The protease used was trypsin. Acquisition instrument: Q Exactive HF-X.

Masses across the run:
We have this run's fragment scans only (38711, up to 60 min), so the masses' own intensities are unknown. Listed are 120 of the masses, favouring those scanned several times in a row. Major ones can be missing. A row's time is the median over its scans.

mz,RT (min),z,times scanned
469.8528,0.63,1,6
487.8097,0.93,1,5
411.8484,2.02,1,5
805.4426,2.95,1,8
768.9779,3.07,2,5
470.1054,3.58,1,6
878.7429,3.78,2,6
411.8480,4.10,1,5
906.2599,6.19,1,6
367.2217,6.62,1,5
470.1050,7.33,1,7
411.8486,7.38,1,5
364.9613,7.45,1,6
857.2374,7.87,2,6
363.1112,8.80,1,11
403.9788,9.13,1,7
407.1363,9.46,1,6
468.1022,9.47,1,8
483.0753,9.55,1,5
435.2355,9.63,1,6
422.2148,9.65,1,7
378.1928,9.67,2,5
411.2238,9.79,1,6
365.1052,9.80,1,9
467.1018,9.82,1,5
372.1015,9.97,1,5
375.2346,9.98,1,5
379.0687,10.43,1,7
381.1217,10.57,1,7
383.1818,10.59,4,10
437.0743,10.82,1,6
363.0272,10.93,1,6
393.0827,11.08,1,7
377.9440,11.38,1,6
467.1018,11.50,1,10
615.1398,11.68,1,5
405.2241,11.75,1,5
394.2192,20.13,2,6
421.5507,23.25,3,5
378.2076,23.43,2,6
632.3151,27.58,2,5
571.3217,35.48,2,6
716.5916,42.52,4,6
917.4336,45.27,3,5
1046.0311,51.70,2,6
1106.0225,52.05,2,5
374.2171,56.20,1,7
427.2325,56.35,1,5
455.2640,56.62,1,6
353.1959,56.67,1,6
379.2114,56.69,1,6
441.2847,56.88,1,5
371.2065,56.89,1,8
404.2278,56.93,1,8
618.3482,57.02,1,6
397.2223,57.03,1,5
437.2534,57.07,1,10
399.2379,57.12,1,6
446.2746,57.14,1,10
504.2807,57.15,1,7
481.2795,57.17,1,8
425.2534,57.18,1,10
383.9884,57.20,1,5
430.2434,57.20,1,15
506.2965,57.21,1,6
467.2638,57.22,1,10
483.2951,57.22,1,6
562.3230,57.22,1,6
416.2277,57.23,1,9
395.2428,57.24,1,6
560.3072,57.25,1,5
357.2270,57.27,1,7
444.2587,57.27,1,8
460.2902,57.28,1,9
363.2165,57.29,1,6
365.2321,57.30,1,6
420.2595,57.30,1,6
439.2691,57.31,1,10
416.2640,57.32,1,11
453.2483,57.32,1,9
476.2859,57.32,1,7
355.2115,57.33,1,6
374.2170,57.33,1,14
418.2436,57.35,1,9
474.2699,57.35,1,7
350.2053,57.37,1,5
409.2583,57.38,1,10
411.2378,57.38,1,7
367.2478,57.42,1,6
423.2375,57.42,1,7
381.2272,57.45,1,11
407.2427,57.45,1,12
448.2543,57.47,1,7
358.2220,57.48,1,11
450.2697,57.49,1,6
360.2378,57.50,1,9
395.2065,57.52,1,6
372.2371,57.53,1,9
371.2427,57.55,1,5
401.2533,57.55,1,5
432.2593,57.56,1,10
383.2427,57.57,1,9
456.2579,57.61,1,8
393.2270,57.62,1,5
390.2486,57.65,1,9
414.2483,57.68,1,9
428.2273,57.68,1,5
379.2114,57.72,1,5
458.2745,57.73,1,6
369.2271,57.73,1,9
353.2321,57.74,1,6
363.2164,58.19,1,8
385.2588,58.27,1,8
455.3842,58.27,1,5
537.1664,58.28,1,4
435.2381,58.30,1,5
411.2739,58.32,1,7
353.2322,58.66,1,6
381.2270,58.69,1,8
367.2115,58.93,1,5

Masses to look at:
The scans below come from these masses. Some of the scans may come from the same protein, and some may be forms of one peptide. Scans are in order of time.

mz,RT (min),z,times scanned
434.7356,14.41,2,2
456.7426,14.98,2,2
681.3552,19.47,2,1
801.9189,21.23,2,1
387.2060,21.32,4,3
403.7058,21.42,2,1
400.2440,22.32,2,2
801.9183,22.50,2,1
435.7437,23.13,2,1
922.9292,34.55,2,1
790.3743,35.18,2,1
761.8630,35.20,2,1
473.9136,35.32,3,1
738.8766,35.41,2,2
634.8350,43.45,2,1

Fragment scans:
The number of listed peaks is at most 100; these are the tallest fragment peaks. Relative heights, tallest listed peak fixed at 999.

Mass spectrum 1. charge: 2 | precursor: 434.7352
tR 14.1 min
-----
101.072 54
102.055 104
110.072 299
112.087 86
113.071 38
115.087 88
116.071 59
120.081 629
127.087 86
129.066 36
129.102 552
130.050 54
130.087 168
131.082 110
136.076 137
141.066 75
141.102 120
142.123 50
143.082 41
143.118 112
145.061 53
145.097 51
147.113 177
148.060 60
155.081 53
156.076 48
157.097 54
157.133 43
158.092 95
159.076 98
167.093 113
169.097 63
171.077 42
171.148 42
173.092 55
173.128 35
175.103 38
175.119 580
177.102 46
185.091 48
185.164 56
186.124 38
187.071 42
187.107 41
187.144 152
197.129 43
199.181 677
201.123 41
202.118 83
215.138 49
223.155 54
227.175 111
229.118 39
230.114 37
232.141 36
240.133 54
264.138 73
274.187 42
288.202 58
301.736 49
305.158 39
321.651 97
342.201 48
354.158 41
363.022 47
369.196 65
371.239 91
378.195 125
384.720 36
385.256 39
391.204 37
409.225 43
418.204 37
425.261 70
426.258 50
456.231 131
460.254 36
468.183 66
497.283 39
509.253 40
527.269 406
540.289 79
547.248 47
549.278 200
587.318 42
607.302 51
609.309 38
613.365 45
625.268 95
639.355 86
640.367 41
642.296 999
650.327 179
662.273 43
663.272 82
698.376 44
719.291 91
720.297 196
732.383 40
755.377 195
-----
Fragment matches:
175.119  y1 +R
288.202  y2 +I
425.261  y3 +H
540.289  y4 +D
639.355  y5 +V
159.076  b1 +[+57.0215]-T
230.114  b2 +A
158.092  y1-NH3
131.082  a1
202.118  a2
110.072  immonium H
112.087  immonium R-NH3
Assignment: [+57.0215]-TAVDHIR
Est. probability: 0.40

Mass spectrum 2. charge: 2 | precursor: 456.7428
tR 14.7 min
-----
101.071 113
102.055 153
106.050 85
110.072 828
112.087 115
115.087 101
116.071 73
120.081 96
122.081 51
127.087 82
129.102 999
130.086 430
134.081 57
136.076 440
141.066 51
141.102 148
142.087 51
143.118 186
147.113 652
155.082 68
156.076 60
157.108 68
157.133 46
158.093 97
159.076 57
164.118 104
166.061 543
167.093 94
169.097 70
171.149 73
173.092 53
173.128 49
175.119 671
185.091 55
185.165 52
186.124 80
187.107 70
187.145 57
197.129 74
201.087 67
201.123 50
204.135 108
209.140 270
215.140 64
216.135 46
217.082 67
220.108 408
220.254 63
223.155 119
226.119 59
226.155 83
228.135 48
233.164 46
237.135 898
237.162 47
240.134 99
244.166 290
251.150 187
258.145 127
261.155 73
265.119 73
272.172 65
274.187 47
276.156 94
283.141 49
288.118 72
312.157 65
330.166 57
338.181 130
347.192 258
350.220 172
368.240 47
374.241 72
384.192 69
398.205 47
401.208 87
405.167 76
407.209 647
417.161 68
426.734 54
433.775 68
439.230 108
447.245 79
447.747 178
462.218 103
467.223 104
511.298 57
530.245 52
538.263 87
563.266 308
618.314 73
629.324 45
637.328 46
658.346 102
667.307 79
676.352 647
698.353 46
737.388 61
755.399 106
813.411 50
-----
Fragment matches:
147.113  y1 +K
276.156  y2 +E
462.218  y3 +E[+57.0215]
251.150  b2 +IH
338.181  b3 +S
637.328  b5 +IE[+57.0215]
129.102  y1-H2O
130.086  y1-NH3
258.145  y2-H2O
223.155  a2
102.055  immonium E
110.072  immonium H
Assignment: IHSIE[+57.0215]EK
Est. probability: 0.30
Other contenders: LHSLE[+57.0215]EK, 0.10
Mass alone cannot separate the I and L versions.

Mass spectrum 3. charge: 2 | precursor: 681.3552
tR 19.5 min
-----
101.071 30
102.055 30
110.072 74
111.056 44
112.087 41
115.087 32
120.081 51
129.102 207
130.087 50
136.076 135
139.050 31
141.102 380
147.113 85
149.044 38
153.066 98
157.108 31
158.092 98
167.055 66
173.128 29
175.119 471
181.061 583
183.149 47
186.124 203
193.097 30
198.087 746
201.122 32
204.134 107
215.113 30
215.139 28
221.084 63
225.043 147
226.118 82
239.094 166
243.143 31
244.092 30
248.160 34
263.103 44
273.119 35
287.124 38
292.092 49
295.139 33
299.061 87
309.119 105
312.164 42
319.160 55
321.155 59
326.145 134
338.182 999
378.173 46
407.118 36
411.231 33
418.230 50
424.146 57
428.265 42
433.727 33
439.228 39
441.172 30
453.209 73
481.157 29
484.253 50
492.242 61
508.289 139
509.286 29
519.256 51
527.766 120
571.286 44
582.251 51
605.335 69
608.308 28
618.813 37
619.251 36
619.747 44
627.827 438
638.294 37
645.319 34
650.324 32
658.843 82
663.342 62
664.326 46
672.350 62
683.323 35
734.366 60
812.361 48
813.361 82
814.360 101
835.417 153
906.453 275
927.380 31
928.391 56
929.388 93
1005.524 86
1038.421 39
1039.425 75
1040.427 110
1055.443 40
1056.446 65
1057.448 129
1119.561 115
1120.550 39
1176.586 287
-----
Fragment matches:
175.119  y1 +R
492.242  y4 +STE
605.335  y5 +I
734.366  y6 +E
835.417  y7 +T
906.453  y8 +A
1005.524  y9 +V
1119.561  y10 +N
1176.586  y11 +G
186.124  b1 +[+57.0215]-K
243.143  b2 +G
157.108  y1-H2O
158.092  y1-NH3
226.118  b2-NH3
439.228  b4-NH3
509.286  b5-H2O
672.350  precursor-H2O(2+)
102.055  immonium E
112.087  immonium R-NH3
Assignment: [+57.0215]-KGNVATEISTER
Est. probability: 0.50
Other contenders: K[+57.0215]GNVATEISTER, 0.35
The fragments leave the site open.

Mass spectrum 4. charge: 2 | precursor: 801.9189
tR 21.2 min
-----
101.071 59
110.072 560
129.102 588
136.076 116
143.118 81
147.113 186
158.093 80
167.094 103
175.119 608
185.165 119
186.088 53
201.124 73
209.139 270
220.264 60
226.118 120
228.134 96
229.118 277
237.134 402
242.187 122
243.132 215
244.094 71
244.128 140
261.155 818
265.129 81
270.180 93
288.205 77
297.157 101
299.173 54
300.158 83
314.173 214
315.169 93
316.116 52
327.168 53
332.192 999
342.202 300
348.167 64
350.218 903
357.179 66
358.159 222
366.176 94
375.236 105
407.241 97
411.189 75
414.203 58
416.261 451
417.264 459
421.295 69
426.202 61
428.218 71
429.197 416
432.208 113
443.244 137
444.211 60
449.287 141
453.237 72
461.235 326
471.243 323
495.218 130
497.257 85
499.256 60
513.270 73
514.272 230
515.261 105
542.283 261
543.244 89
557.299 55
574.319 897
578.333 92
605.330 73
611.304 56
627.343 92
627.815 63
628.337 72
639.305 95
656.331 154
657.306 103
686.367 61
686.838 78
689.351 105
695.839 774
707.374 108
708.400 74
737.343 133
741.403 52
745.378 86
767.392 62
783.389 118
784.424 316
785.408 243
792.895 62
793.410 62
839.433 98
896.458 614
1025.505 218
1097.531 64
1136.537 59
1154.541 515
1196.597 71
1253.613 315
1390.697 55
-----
Fragment matches:
175.119  y1 +R
375.236  y3 +TV
605.330  y5 +TE
896.458  y7 +PH[+57.0215]
1025.505  y8 +E
1154.541  y9 +E
1253.613  y10 +V
695.839  y11(2+) +H
745.378  y12(2+) +V
350.218  b3 +LVH
449.287  b4 +V
578.333  b5 +E
707.374  b6 +E
158.093  y1-NH3
1136.537  y9-H2O
686.838  y11-H2O(2+)
656.331  b11-H2O(2+)
185.165  a2
421.295  a4
793.410  precursor-NH3(2+)
348.167  internal HVE-H2O
358.159  internal VEE
366.176  internal HVE
495.218  internal HVEE
110.072  immonium H
Assignment: LVHVEEPH[+57.0215]TETVR
Est. probability: 0.70

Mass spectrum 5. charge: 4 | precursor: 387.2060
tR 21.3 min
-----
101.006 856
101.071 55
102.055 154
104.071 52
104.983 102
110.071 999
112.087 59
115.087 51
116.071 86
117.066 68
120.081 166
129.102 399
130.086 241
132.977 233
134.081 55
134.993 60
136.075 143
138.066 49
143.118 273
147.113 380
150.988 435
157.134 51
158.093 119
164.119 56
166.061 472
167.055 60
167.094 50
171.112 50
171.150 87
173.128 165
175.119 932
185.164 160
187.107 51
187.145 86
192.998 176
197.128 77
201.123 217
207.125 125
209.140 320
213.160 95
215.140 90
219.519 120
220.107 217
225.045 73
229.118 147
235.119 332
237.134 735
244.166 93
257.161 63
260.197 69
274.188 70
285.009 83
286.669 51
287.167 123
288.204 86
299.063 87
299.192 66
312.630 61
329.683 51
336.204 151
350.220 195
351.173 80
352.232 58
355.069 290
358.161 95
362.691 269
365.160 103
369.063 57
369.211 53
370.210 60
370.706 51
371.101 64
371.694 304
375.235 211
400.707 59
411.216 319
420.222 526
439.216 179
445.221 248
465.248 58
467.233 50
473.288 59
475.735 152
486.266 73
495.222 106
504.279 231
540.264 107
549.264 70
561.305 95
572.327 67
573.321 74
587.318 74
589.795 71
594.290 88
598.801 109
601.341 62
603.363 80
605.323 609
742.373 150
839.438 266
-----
Fragment matches:
175.119  y1 +R
274.188  y2 +V
375.235  y3 +T
504.279  y4 +E
605.323  y5 +T
371.694  y6(2+) +H
839.438  y7 +P
420.222  y7(2+)
549.264  y9(2+) +EE
598.801  y10(2+) +V
445.221  y11(3+) +H
213.160  b2 +LV
350.220  b3 +H
158.093  y1-NH3
257.161  y2-NH3
486.266  y4-H2O
587.318  y5-H2O
362.691  y6-H2O(2+)
411.216  y7-H2O(2+)
475.735  y8-H2O(2+)
540.264  y9-H2O(2+)
589.795  y10-H2O(2+)
185.164  a2
336.204  internal VHV
358.161  internal VEE
465.248  internal VHVE
495.222  internal HVEE
102.055  immonium E
110.071  immonium H
112.087  immonium R-NH3
Assignment: LVHVEEPHTETVR
Est. probability: 0.99

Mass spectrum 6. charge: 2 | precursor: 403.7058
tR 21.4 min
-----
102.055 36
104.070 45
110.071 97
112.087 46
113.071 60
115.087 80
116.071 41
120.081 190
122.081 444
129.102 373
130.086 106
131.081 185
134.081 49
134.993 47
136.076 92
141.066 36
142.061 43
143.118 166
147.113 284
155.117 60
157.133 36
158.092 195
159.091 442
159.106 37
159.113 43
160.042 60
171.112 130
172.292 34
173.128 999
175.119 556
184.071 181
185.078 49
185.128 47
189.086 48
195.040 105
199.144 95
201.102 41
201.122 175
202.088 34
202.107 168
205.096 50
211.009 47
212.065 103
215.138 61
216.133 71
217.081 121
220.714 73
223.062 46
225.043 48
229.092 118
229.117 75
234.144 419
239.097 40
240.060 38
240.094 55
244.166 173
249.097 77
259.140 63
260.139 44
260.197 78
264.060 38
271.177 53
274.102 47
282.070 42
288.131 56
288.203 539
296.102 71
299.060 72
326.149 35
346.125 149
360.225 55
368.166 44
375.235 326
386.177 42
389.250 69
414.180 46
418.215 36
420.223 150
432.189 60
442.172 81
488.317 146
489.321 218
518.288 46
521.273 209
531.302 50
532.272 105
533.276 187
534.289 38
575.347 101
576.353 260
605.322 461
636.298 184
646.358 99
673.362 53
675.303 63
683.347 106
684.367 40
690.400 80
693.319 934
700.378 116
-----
Fragment matches:
147.113  y1 +K
234.144  y2 +S
420.223  y3 +W
521.273  y4 +T
636.298  y5 +D
693.319  y6 +G
171.112  b2 +IG
129.102  y1-H2O
130.086  y1-NH3
216.133  y2-H2O
675.303  y6-H2O
143.118  a2
274.102  internal GDT
159.091  immonium W
Assignment: IGDTWSK
Est. probability: 0.95

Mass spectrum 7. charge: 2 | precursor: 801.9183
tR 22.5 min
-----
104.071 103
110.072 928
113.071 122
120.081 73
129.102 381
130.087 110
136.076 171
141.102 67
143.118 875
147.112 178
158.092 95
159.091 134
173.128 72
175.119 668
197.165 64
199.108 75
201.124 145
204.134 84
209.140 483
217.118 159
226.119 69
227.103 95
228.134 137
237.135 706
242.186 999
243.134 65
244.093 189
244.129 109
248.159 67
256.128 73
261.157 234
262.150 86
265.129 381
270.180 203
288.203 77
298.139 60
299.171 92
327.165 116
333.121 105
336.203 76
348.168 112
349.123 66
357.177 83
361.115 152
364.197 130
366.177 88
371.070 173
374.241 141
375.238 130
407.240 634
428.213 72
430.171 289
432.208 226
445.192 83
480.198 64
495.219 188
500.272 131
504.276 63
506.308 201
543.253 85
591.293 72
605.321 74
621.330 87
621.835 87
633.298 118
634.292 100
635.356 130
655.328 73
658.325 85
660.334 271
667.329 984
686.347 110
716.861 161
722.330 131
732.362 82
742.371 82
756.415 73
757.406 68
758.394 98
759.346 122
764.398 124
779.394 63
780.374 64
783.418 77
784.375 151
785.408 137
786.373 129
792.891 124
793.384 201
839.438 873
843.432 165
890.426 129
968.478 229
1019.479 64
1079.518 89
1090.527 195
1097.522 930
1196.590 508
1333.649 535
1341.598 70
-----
Against scan 5, the neutral mass is about 57.03 Da heavier. Recurring here: that scan's y1, y3, y4, y5 and y7. Shifted by that mass: that scan's b2 to 270.180, b3 to 407.240.
Fragment matches:
175.119  y1 +R
375.238  y3 +TV
504.276  y4 +E
605.321  y5 +T
839.438  y7 +PH
968.478  y8 +E
1097.522  y9 +E
1196.590  y10 +V
1333.649  y11 +H
667.329  y11(2+)
716.861  y12(2+) +V
270.180  b2 +[+57.0215]-LV
407.240  b3 +H
506.308  b4 +V
635.356  b5 +E
764.398  b6 +E
158.092  y1-NH3
1079.518  y9-H2O
658.325  y11-H2O(2+)
843.432  b7-H2O
143.118  a1
242.186  a2
173.128  internal TV-CO
199.108  internal EP-CO
201.124  internal TV
209.140  internal VH-CO
227.103  internal EP
237.135  internal VH
336.203  internal VHV
348.168  internal HVE-H2O
366.177  internal HVE
495.219  internal HVEE
110.072  immonium H
Assignment: [+57.0215]-LVHVEEPHTETVR
Est. probability: 0.85

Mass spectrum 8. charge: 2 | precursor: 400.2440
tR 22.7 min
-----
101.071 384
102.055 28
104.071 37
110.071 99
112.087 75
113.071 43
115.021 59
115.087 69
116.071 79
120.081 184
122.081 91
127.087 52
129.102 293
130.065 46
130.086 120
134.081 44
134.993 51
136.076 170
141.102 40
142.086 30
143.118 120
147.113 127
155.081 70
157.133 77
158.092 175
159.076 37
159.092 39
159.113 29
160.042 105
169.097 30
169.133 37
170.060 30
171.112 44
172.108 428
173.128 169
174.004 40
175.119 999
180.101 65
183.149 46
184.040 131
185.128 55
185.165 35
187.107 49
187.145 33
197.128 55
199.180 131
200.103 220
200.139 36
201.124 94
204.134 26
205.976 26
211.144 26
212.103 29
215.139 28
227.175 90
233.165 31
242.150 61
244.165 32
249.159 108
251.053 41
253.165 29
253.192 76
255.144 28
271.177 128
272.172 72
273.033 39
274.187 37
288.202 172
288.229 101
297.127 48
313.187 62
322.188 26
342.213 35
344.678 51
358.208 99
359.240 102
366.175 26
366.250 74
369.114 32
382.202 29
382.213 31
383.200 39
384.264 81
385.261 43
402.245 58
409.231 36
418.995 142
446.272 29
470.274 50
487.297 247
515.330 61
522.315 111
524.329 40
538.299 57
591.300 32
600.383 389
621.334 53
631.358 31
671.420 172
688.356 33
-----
Fragment matches:
175.119  y1 +R
288.202  y2 +L
359.240  y3 +A
487.297  y4 +Q
600.383  y5 +I
671.420  y6 +A
200.103  b2 +[+57.0215]-AA
313.187  b3 +I
158.092  y1-NH3
271.177  y2-NH3
342.213  y3-NH3
470.274  y4-NH3
101.071  a1
172.108  a2
112.087  immonium R-NH3
Assignment: [+57.0215]-AAIQALR
Est. probability: 0.90

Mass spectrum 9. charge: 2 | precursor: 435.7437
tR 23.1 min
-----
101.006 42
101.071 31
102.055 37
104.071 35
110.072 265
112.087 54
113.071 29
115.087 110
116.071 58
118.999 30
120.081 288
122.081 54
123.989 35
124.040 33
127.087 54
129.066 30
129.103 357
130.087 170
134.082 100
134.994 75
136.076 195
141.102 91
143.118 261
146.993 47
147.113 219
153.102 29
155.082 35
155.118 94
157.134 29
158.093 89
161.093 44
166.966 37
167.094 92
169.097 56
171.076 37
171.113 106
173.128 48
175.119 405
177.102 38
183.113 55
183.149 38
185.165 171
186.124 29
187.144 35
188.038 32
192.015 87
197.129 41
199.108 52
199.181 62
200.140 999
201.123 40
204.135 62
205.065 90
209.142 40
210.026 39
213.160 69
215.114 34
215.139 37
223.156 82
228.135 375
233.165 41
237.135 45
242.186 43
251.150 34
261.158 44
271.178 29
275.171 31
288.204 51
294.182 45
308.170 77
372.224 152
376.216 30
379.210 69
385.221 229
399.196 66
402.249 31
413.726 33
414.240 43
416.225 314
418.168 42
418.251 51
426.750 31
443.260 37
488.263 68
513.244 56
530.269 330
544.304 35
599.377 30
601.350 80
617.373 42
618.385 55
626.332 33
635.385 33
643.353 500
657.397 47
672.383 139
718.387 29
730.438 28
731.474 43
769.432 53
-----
Fragment matches:
147.113  y1 +K
294.182  y2 +F
488.263  y3 +H[+57.0215]
601.350  y4 +L
672.383  y5 +A
769.432  y6 +P
385.221  y6(2+)
199.108  b2 +TP
129.103  y1-H2O
130.087  y1-NH3
171.113  a2
110.072  immonium H
120.081  immonium F
Assignment: TPALH[+57.0215]FK
Est. probability: 0.75

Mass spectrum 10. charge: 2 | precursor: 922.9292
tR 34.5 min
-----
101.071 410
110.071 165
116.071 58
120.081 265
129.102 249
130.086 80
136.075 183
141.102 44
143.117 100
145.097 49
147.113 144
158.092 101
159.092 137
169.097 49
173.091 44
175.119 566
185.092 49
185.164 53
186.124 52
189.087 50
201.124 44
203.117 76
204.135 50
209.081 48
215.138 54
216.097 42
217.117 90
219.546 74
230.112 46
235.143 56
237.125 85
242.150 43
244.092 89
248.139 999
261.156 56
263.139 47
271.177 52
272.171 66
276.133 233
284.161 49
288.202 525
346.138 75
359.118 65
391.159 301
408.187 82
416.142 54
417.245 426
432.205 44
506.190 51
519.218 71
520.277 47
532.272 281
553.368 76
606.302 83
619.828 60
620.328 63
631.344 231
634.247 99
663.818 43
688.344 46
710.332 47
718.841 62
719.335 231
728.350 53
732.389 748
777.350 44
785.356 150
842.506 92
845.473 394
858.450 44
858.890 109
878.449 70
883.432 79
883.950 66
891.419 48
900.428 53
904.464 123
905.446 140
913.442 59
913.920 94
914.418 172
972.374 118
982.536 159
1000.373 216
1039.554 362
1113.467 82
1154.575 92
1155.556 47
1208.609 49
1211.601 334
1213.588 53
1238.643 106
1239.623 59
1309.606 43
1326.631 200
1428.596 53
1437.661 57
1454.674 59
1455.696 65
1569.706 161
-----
Fragment matches:
175.119  y1 +R
288.202  y2 +L
417.245  y3 +E
532.272  y4 +D
631.344  y5 +V
732.389  y6 +T
845.473  y7 +I
982.536  y8 +H
1039.554  y9 +G
520.277  y9(2+)
1154.575  y10 +D
1211.601  y11 +G
606.302  y11(2+)
1326.631  y12 +D
663.818  y12(2+)
1454.674  y13 +Q
1569.706  y14 +D
785.356  y14(2+)
858.890  y15(2+) +F
276.133  b2 +[+57.0215]-AF
391.159  b3 +D
519.218  b4 +Q
634.247  b5 +D
1000.373  b9
1113.467  b10 +I
1428.596  b13 +TVD
158.092  y1-NH3
271.177  y2-NH3
1309.606  y12-NH3
1437.661  y13-NH3
718.841  y13-H2O(2+)
719.335  y13-NH3(2+)
101.071  a1
248.139  a2
972.374  a9
913.920  precursor-H2O(2+)
914.418  precursor-NH3(2+)
201.124  internal TV
215.138  internal IT
216.097  internal DQ-CO
244.092  internal DQ
359.118  internal DQD
416.142  internal DQDG
506.190  internal FDQD
110.071  immonium H
120.081  immonium F
Assignment: [+57.0215]-AFDQDGDGHITVDELR
Est. probability: 0.85

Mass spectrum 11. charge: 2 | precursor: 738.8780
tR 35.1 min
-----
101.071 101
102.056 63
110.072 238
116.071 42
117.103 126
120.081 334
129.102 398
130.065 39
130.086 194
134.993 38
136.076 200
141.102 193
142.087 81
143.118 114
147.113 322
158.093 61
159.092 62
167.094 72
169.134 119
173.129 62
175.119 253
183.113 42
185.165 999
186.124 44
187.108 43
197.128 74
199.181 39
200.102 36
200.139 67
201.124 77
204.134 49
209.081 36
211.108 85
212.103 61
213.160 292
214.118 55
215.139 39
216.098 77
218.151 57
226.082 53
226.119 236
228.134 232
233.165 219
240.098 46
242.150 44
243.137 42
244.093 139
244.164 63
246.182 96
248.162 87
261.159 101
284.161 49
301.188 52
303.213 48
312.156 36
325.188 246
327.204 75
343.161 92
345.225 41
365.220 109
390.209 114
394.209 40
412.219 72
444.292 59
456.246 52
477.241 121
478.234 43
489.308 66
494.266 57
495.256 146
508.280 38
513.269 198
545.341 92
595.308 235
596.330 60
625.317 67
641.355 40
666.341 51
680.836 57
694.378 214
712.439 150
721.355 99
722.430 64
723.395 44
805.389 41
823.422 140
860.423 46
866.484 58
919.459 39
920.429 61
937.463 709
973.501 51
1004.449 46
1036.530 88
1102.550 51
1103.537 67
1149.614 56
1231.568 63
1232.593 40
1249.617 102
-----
Fragment matches:
147.113  y1 +K
246.182  y2 +V
666.341  y5 +YQE
860.423  y6 +H[+57.0215]
973.501  y7 +L
1249.617  y9 +FE
625.317  y9(2+)
228.134  b2 +VQ
1102.550  b8
1231.568  b9 +E
129.102  y1-H2O
130.086  y1-NH3
1232.593  y9-NH3
680.836  y10-NH3(2+)
211.108  b2-NH3
200.139  a2
101.071  immonium Q
102.056  immonium E
110.072  immonium H
120.081  immonium F
136.076  immonium Y
Assignment: VQFELH[+57.0215]YQEVK
Est. probability: 0.90

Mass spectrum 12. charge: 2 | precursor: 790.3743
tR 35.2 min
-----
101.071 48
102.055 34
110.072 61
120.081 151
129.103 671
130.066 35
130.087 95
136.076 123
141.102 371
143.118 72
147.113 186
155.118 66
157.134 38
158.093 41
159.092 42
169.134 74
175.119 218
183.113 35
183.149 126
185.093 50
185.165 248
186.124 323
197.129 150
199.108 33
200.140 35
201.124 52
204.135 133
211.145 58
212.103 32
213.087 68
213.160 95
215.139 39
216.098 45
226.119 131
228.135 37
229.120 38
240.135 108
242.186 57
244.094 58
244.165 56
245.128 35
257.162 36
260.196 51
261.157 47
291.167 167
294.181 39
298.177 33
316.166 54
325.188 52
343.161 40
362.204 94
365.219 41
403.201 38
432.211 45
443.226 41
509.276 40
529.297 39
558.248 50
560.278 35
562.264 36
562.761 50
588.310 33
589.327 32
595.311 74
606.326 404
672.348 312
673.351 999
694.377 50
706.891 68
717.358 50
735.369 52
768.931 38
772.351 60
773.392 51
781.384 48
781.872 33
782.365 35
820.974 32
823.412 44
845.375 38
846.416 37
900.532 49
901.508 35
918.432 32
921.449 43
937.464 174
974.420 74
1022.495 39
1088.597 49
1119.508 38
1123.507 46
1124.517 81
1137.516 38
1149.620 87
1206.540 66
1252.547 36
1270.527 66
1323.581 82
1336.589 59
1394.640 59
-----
Fragment matches:
147.113  y1 +K
204.135  y2 +G
291.167  y3 +S
362.204  y4 +A
509.276  y5 +F
606.326  y6 +P
735.369  y7 +E
921.449  y8 +W
1022.495  y9 +T
1137.516  y10 +D
1252.547  y11 +D
1323.581  y12 +A
186.124  b1 +[+57.0215]-K
257.162  b2 +A
443.226  b4 +AD
558.248  b5 +D
845.375  b7 +TW
974.420  b8 +E
129.103  y1-H2O
130.087  y1-NH3
588.310  y6-H2O
717.358  y7-H2O
1119.508  y10-H2O
240.135  b2-NH3
216.098  internal ASG
316.166  internal PFA
403.201  internal PFAS
102.055  immonium E
120.081  immonium F
159.092  immonium W
Assignment: [+57.0215]-KAADDTWEPFASGK
Est. probability: 0.70
Other contenders: K[+57.0215]AADDTWEPFASGK, 0.20
The fragments leave the site open.

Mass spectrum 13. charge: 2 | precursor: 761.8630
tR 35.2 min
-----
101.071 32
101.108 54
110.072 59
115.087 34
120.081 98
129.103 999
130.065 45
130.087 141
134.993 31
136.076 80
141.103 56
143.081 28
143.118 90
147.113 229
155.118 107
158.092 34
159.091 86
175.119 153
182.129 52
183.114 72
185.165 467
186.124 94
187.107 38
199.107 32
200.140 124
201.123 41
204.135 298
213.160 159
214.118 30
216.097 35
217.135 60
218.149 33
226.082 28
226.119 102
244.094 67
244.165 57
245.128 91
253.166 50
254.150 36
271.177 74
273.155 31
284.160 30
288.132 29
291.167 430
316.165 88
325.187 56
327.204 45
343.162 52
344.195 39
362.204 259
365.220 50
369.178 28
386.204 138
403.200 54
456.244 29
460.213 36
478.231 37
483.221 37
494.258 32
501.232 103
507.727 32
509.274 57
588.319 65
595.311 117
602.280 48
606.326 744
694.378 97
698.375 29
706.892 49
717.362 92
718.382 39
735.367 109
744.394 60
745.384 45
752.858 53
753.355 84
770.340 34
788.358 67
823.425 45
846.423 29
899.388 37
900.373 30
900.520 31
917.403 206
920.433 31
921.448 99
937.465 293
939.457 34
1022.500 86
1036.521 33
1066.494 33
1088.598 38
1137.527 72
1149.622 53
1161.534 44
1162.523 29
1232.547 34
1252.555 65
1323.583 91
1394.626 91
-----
Fragment matches:
147.113  y1 +K
204.135  y2 +G
291.167  y3 +S
362.204  y4 +A
509.274  y5 +F
606.326  y6 +P
735.367  y7 +E
921.448  y8 +W
1022.500  y9 +T
1137.527  y10 +D
1252.555  y11 +D
1323.583  y12 +A
1394.626  y13 +A
200.140  b2 +KA
271.177  b3 +A
386.204  b4 +D
501.232  b5 +D
602.280  b6 +T
788.358  b7 +W
917.403  b8 +E
507.727  b9(2+) +P
129.103  y1-H2O
130.087  y1-NH3
186.124  y2-H2O
187.107  y2-NH3
273.155  y3-H2O
344.195  y4-H2O
588.319  y6-H2O
717.362  y7-H2O
182.129  b2-H2O
183.114  b2-NH3
253.166  b3-H2O
254.150  b3-NH3
369.178  b4-NH3
483.221  b5-H2O
899.388  b8-H2O
900.373  b8-NH3
101.108  a1
752.858  precursor-H2O(2+)
753.355  precursor-NH3(2+)
115.087  internal AA-CO
143.081  internal AA
216.097  internal ASG
217.135  internal PF-CO
245.128  internal PF
316.165  internal PFA
403.200  internal PFAS
120.081  immonium F
159.091  immonium W
Assignment: KAADDTWEPFASGK
Est. probability: 0.99

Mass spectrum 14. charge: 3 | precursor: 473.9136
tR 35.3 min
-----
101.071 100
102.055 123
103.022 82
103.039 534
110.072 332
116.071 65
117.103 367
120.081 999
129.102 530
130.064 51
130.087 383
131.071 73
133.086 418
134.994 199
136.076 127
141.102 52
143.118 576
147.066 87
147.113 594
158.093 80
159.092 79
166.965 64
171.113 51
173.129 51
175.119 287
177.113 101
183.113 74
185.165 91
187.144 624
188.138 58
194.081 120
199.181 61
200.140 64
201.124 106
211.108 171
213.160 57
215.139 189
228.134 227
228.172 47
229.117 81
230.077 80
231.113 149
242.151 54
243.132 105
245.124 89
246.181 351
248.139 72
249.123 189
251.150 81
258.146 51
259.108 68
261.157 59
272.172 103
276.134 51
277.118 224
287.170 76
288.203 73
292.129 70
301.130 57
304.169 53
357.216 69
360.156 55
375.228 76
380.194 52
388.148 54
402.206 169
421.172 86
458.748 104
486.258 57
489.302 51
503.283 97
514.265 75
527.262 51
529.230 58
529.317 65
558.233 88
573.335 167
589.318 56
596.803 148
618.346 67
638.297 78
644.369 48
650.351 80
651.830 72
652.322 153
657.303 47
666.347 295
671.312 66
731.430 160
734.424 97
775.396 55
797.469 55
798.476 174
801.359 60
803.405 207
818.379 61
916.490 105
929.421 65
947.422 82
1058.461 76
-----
Compared with scan 11, this peptide measures about 57.02 Da lighter. The peaks in common include scan 11's b2, y1, y2 and y5. Moved by the same mass, divided by the ion's charge: scan 11's y6 to 803.405, y7 to 916.490, y9(2+) to 596.803.
Fragment matches:
147.113  y1 +K
246.181  y2 +V
375.228  y3 +E
503.283  y4 +Q
666.347  y5 +Y
803.405  y6 +H
402.206  y6(2+)
916.490  y7 +L
458.748  y7(2+)
596.803  y9(2+) +FE
228.134  b2 +VQ
129.102  y1-H2O
130.087  y1-NH3
228.172  y2-H2O
357.216  y3-H2O
486.258  y4-NH3
514.265  y8-H2O(2+)
651.830  y10-H2O(2+)
652.322  y10-NH3(2+)
211.108  b2-NH3
200.140  a2
380.194  internal ELH
421.172  internal YQE
527.262  internal FELH
558.233  internal HYQE
101.071  immonium Q
102.055  immonium E
110.072  immonium H
120.081  immonium F
136.076  immonium Y
Assignment: VQFELHYQEVK
Est. probability: 0.99

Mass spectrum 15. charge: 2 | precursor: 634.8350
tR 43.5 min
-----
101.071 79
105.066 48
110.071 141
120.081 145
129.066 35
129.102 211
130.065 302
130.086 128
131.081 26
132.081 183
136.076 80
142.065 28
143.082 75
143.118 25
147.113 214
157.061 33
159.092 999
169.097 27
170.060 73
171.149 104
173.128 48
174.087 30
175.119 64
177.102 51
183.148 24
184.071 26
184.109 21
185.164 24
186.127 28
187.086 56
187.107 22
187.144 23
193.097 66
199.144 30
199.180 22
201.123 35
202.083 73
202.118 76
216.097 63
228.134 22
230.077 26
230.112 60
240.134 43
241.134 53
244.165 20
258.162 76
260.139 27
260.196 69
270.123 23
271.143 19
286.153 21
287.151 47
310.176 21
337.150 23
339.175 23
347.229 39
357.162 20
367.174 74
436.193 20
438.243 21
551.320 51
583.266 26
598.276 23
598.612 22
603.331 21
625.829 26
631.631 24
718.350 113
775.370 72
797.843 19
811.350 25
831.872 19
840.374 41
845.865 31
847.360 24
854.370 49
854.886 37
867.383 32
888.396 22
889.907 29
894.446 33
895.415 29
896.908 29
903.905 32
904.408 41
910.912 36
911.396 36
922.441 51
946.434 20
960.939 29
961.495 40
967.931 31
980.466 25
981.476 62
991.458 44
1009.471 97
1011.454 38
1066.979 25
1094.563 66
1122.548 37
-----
Fragment matches:
147.113  y1 +K
260.196  y2 +L
347.229  y3 +S
551.320  y5 +GF
718.350  b5
775.370  b6 +G
922.441  b7 +F
1009.471  b8 +S
1122.548  b9 +L
129.102  y1-H2O
130.086  y1-NH3
287.151  b2-NH3
991.458  b8-H2O
894.446  a7
981.476  a8
1094.563  a9
625.829  precursor-H2O(2+)
120.081  immonium F
Assignment: FRIE[+57.0215]DGFSLK
Est. probability: 0.50
Other contenders: [+57.0215]-FRIEDGFSLK, 0.05; FRIED[+57.0215]GFSLK, 0.05
The fragments leave the site open.

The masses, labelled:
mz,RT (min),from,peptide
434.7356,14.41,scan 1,[+57.0215]-TAVDHIR (only a guess)
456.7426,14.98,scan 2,IHSIE[+57.0215]EK (only a guess)
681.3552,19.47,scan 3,[+57.0215]-KGNVATEISTER (site uncertain)
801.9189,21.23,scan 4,LVHVEEPH[+57.0215]TETVR (uncertain)
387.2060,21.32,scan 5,LVHVEEPHTETVR
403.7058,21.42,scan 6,IGDTWSK
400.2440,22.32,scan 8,[+57.0215]-AAIQALR
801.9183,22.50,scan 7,[+57.0215]-LVHVEEPHTETVR
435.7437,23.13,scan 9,TPALH[+57.0215]FK (uncertain)
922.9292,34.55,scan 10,[+57.0215]-AFDQDGDGHITVDELR
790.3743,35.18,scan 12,[+57.0215]-KAADDTWEPFASGK (site uncertain)
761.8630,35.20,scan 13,KAADDTWEPFASGK
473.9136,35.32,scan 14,VQFELHYQEVK
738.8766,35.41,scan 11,VQFELH[+57.0215]YQEVK
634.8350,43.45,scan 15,FRIE[+57.0215]DGFSLK (uncertain)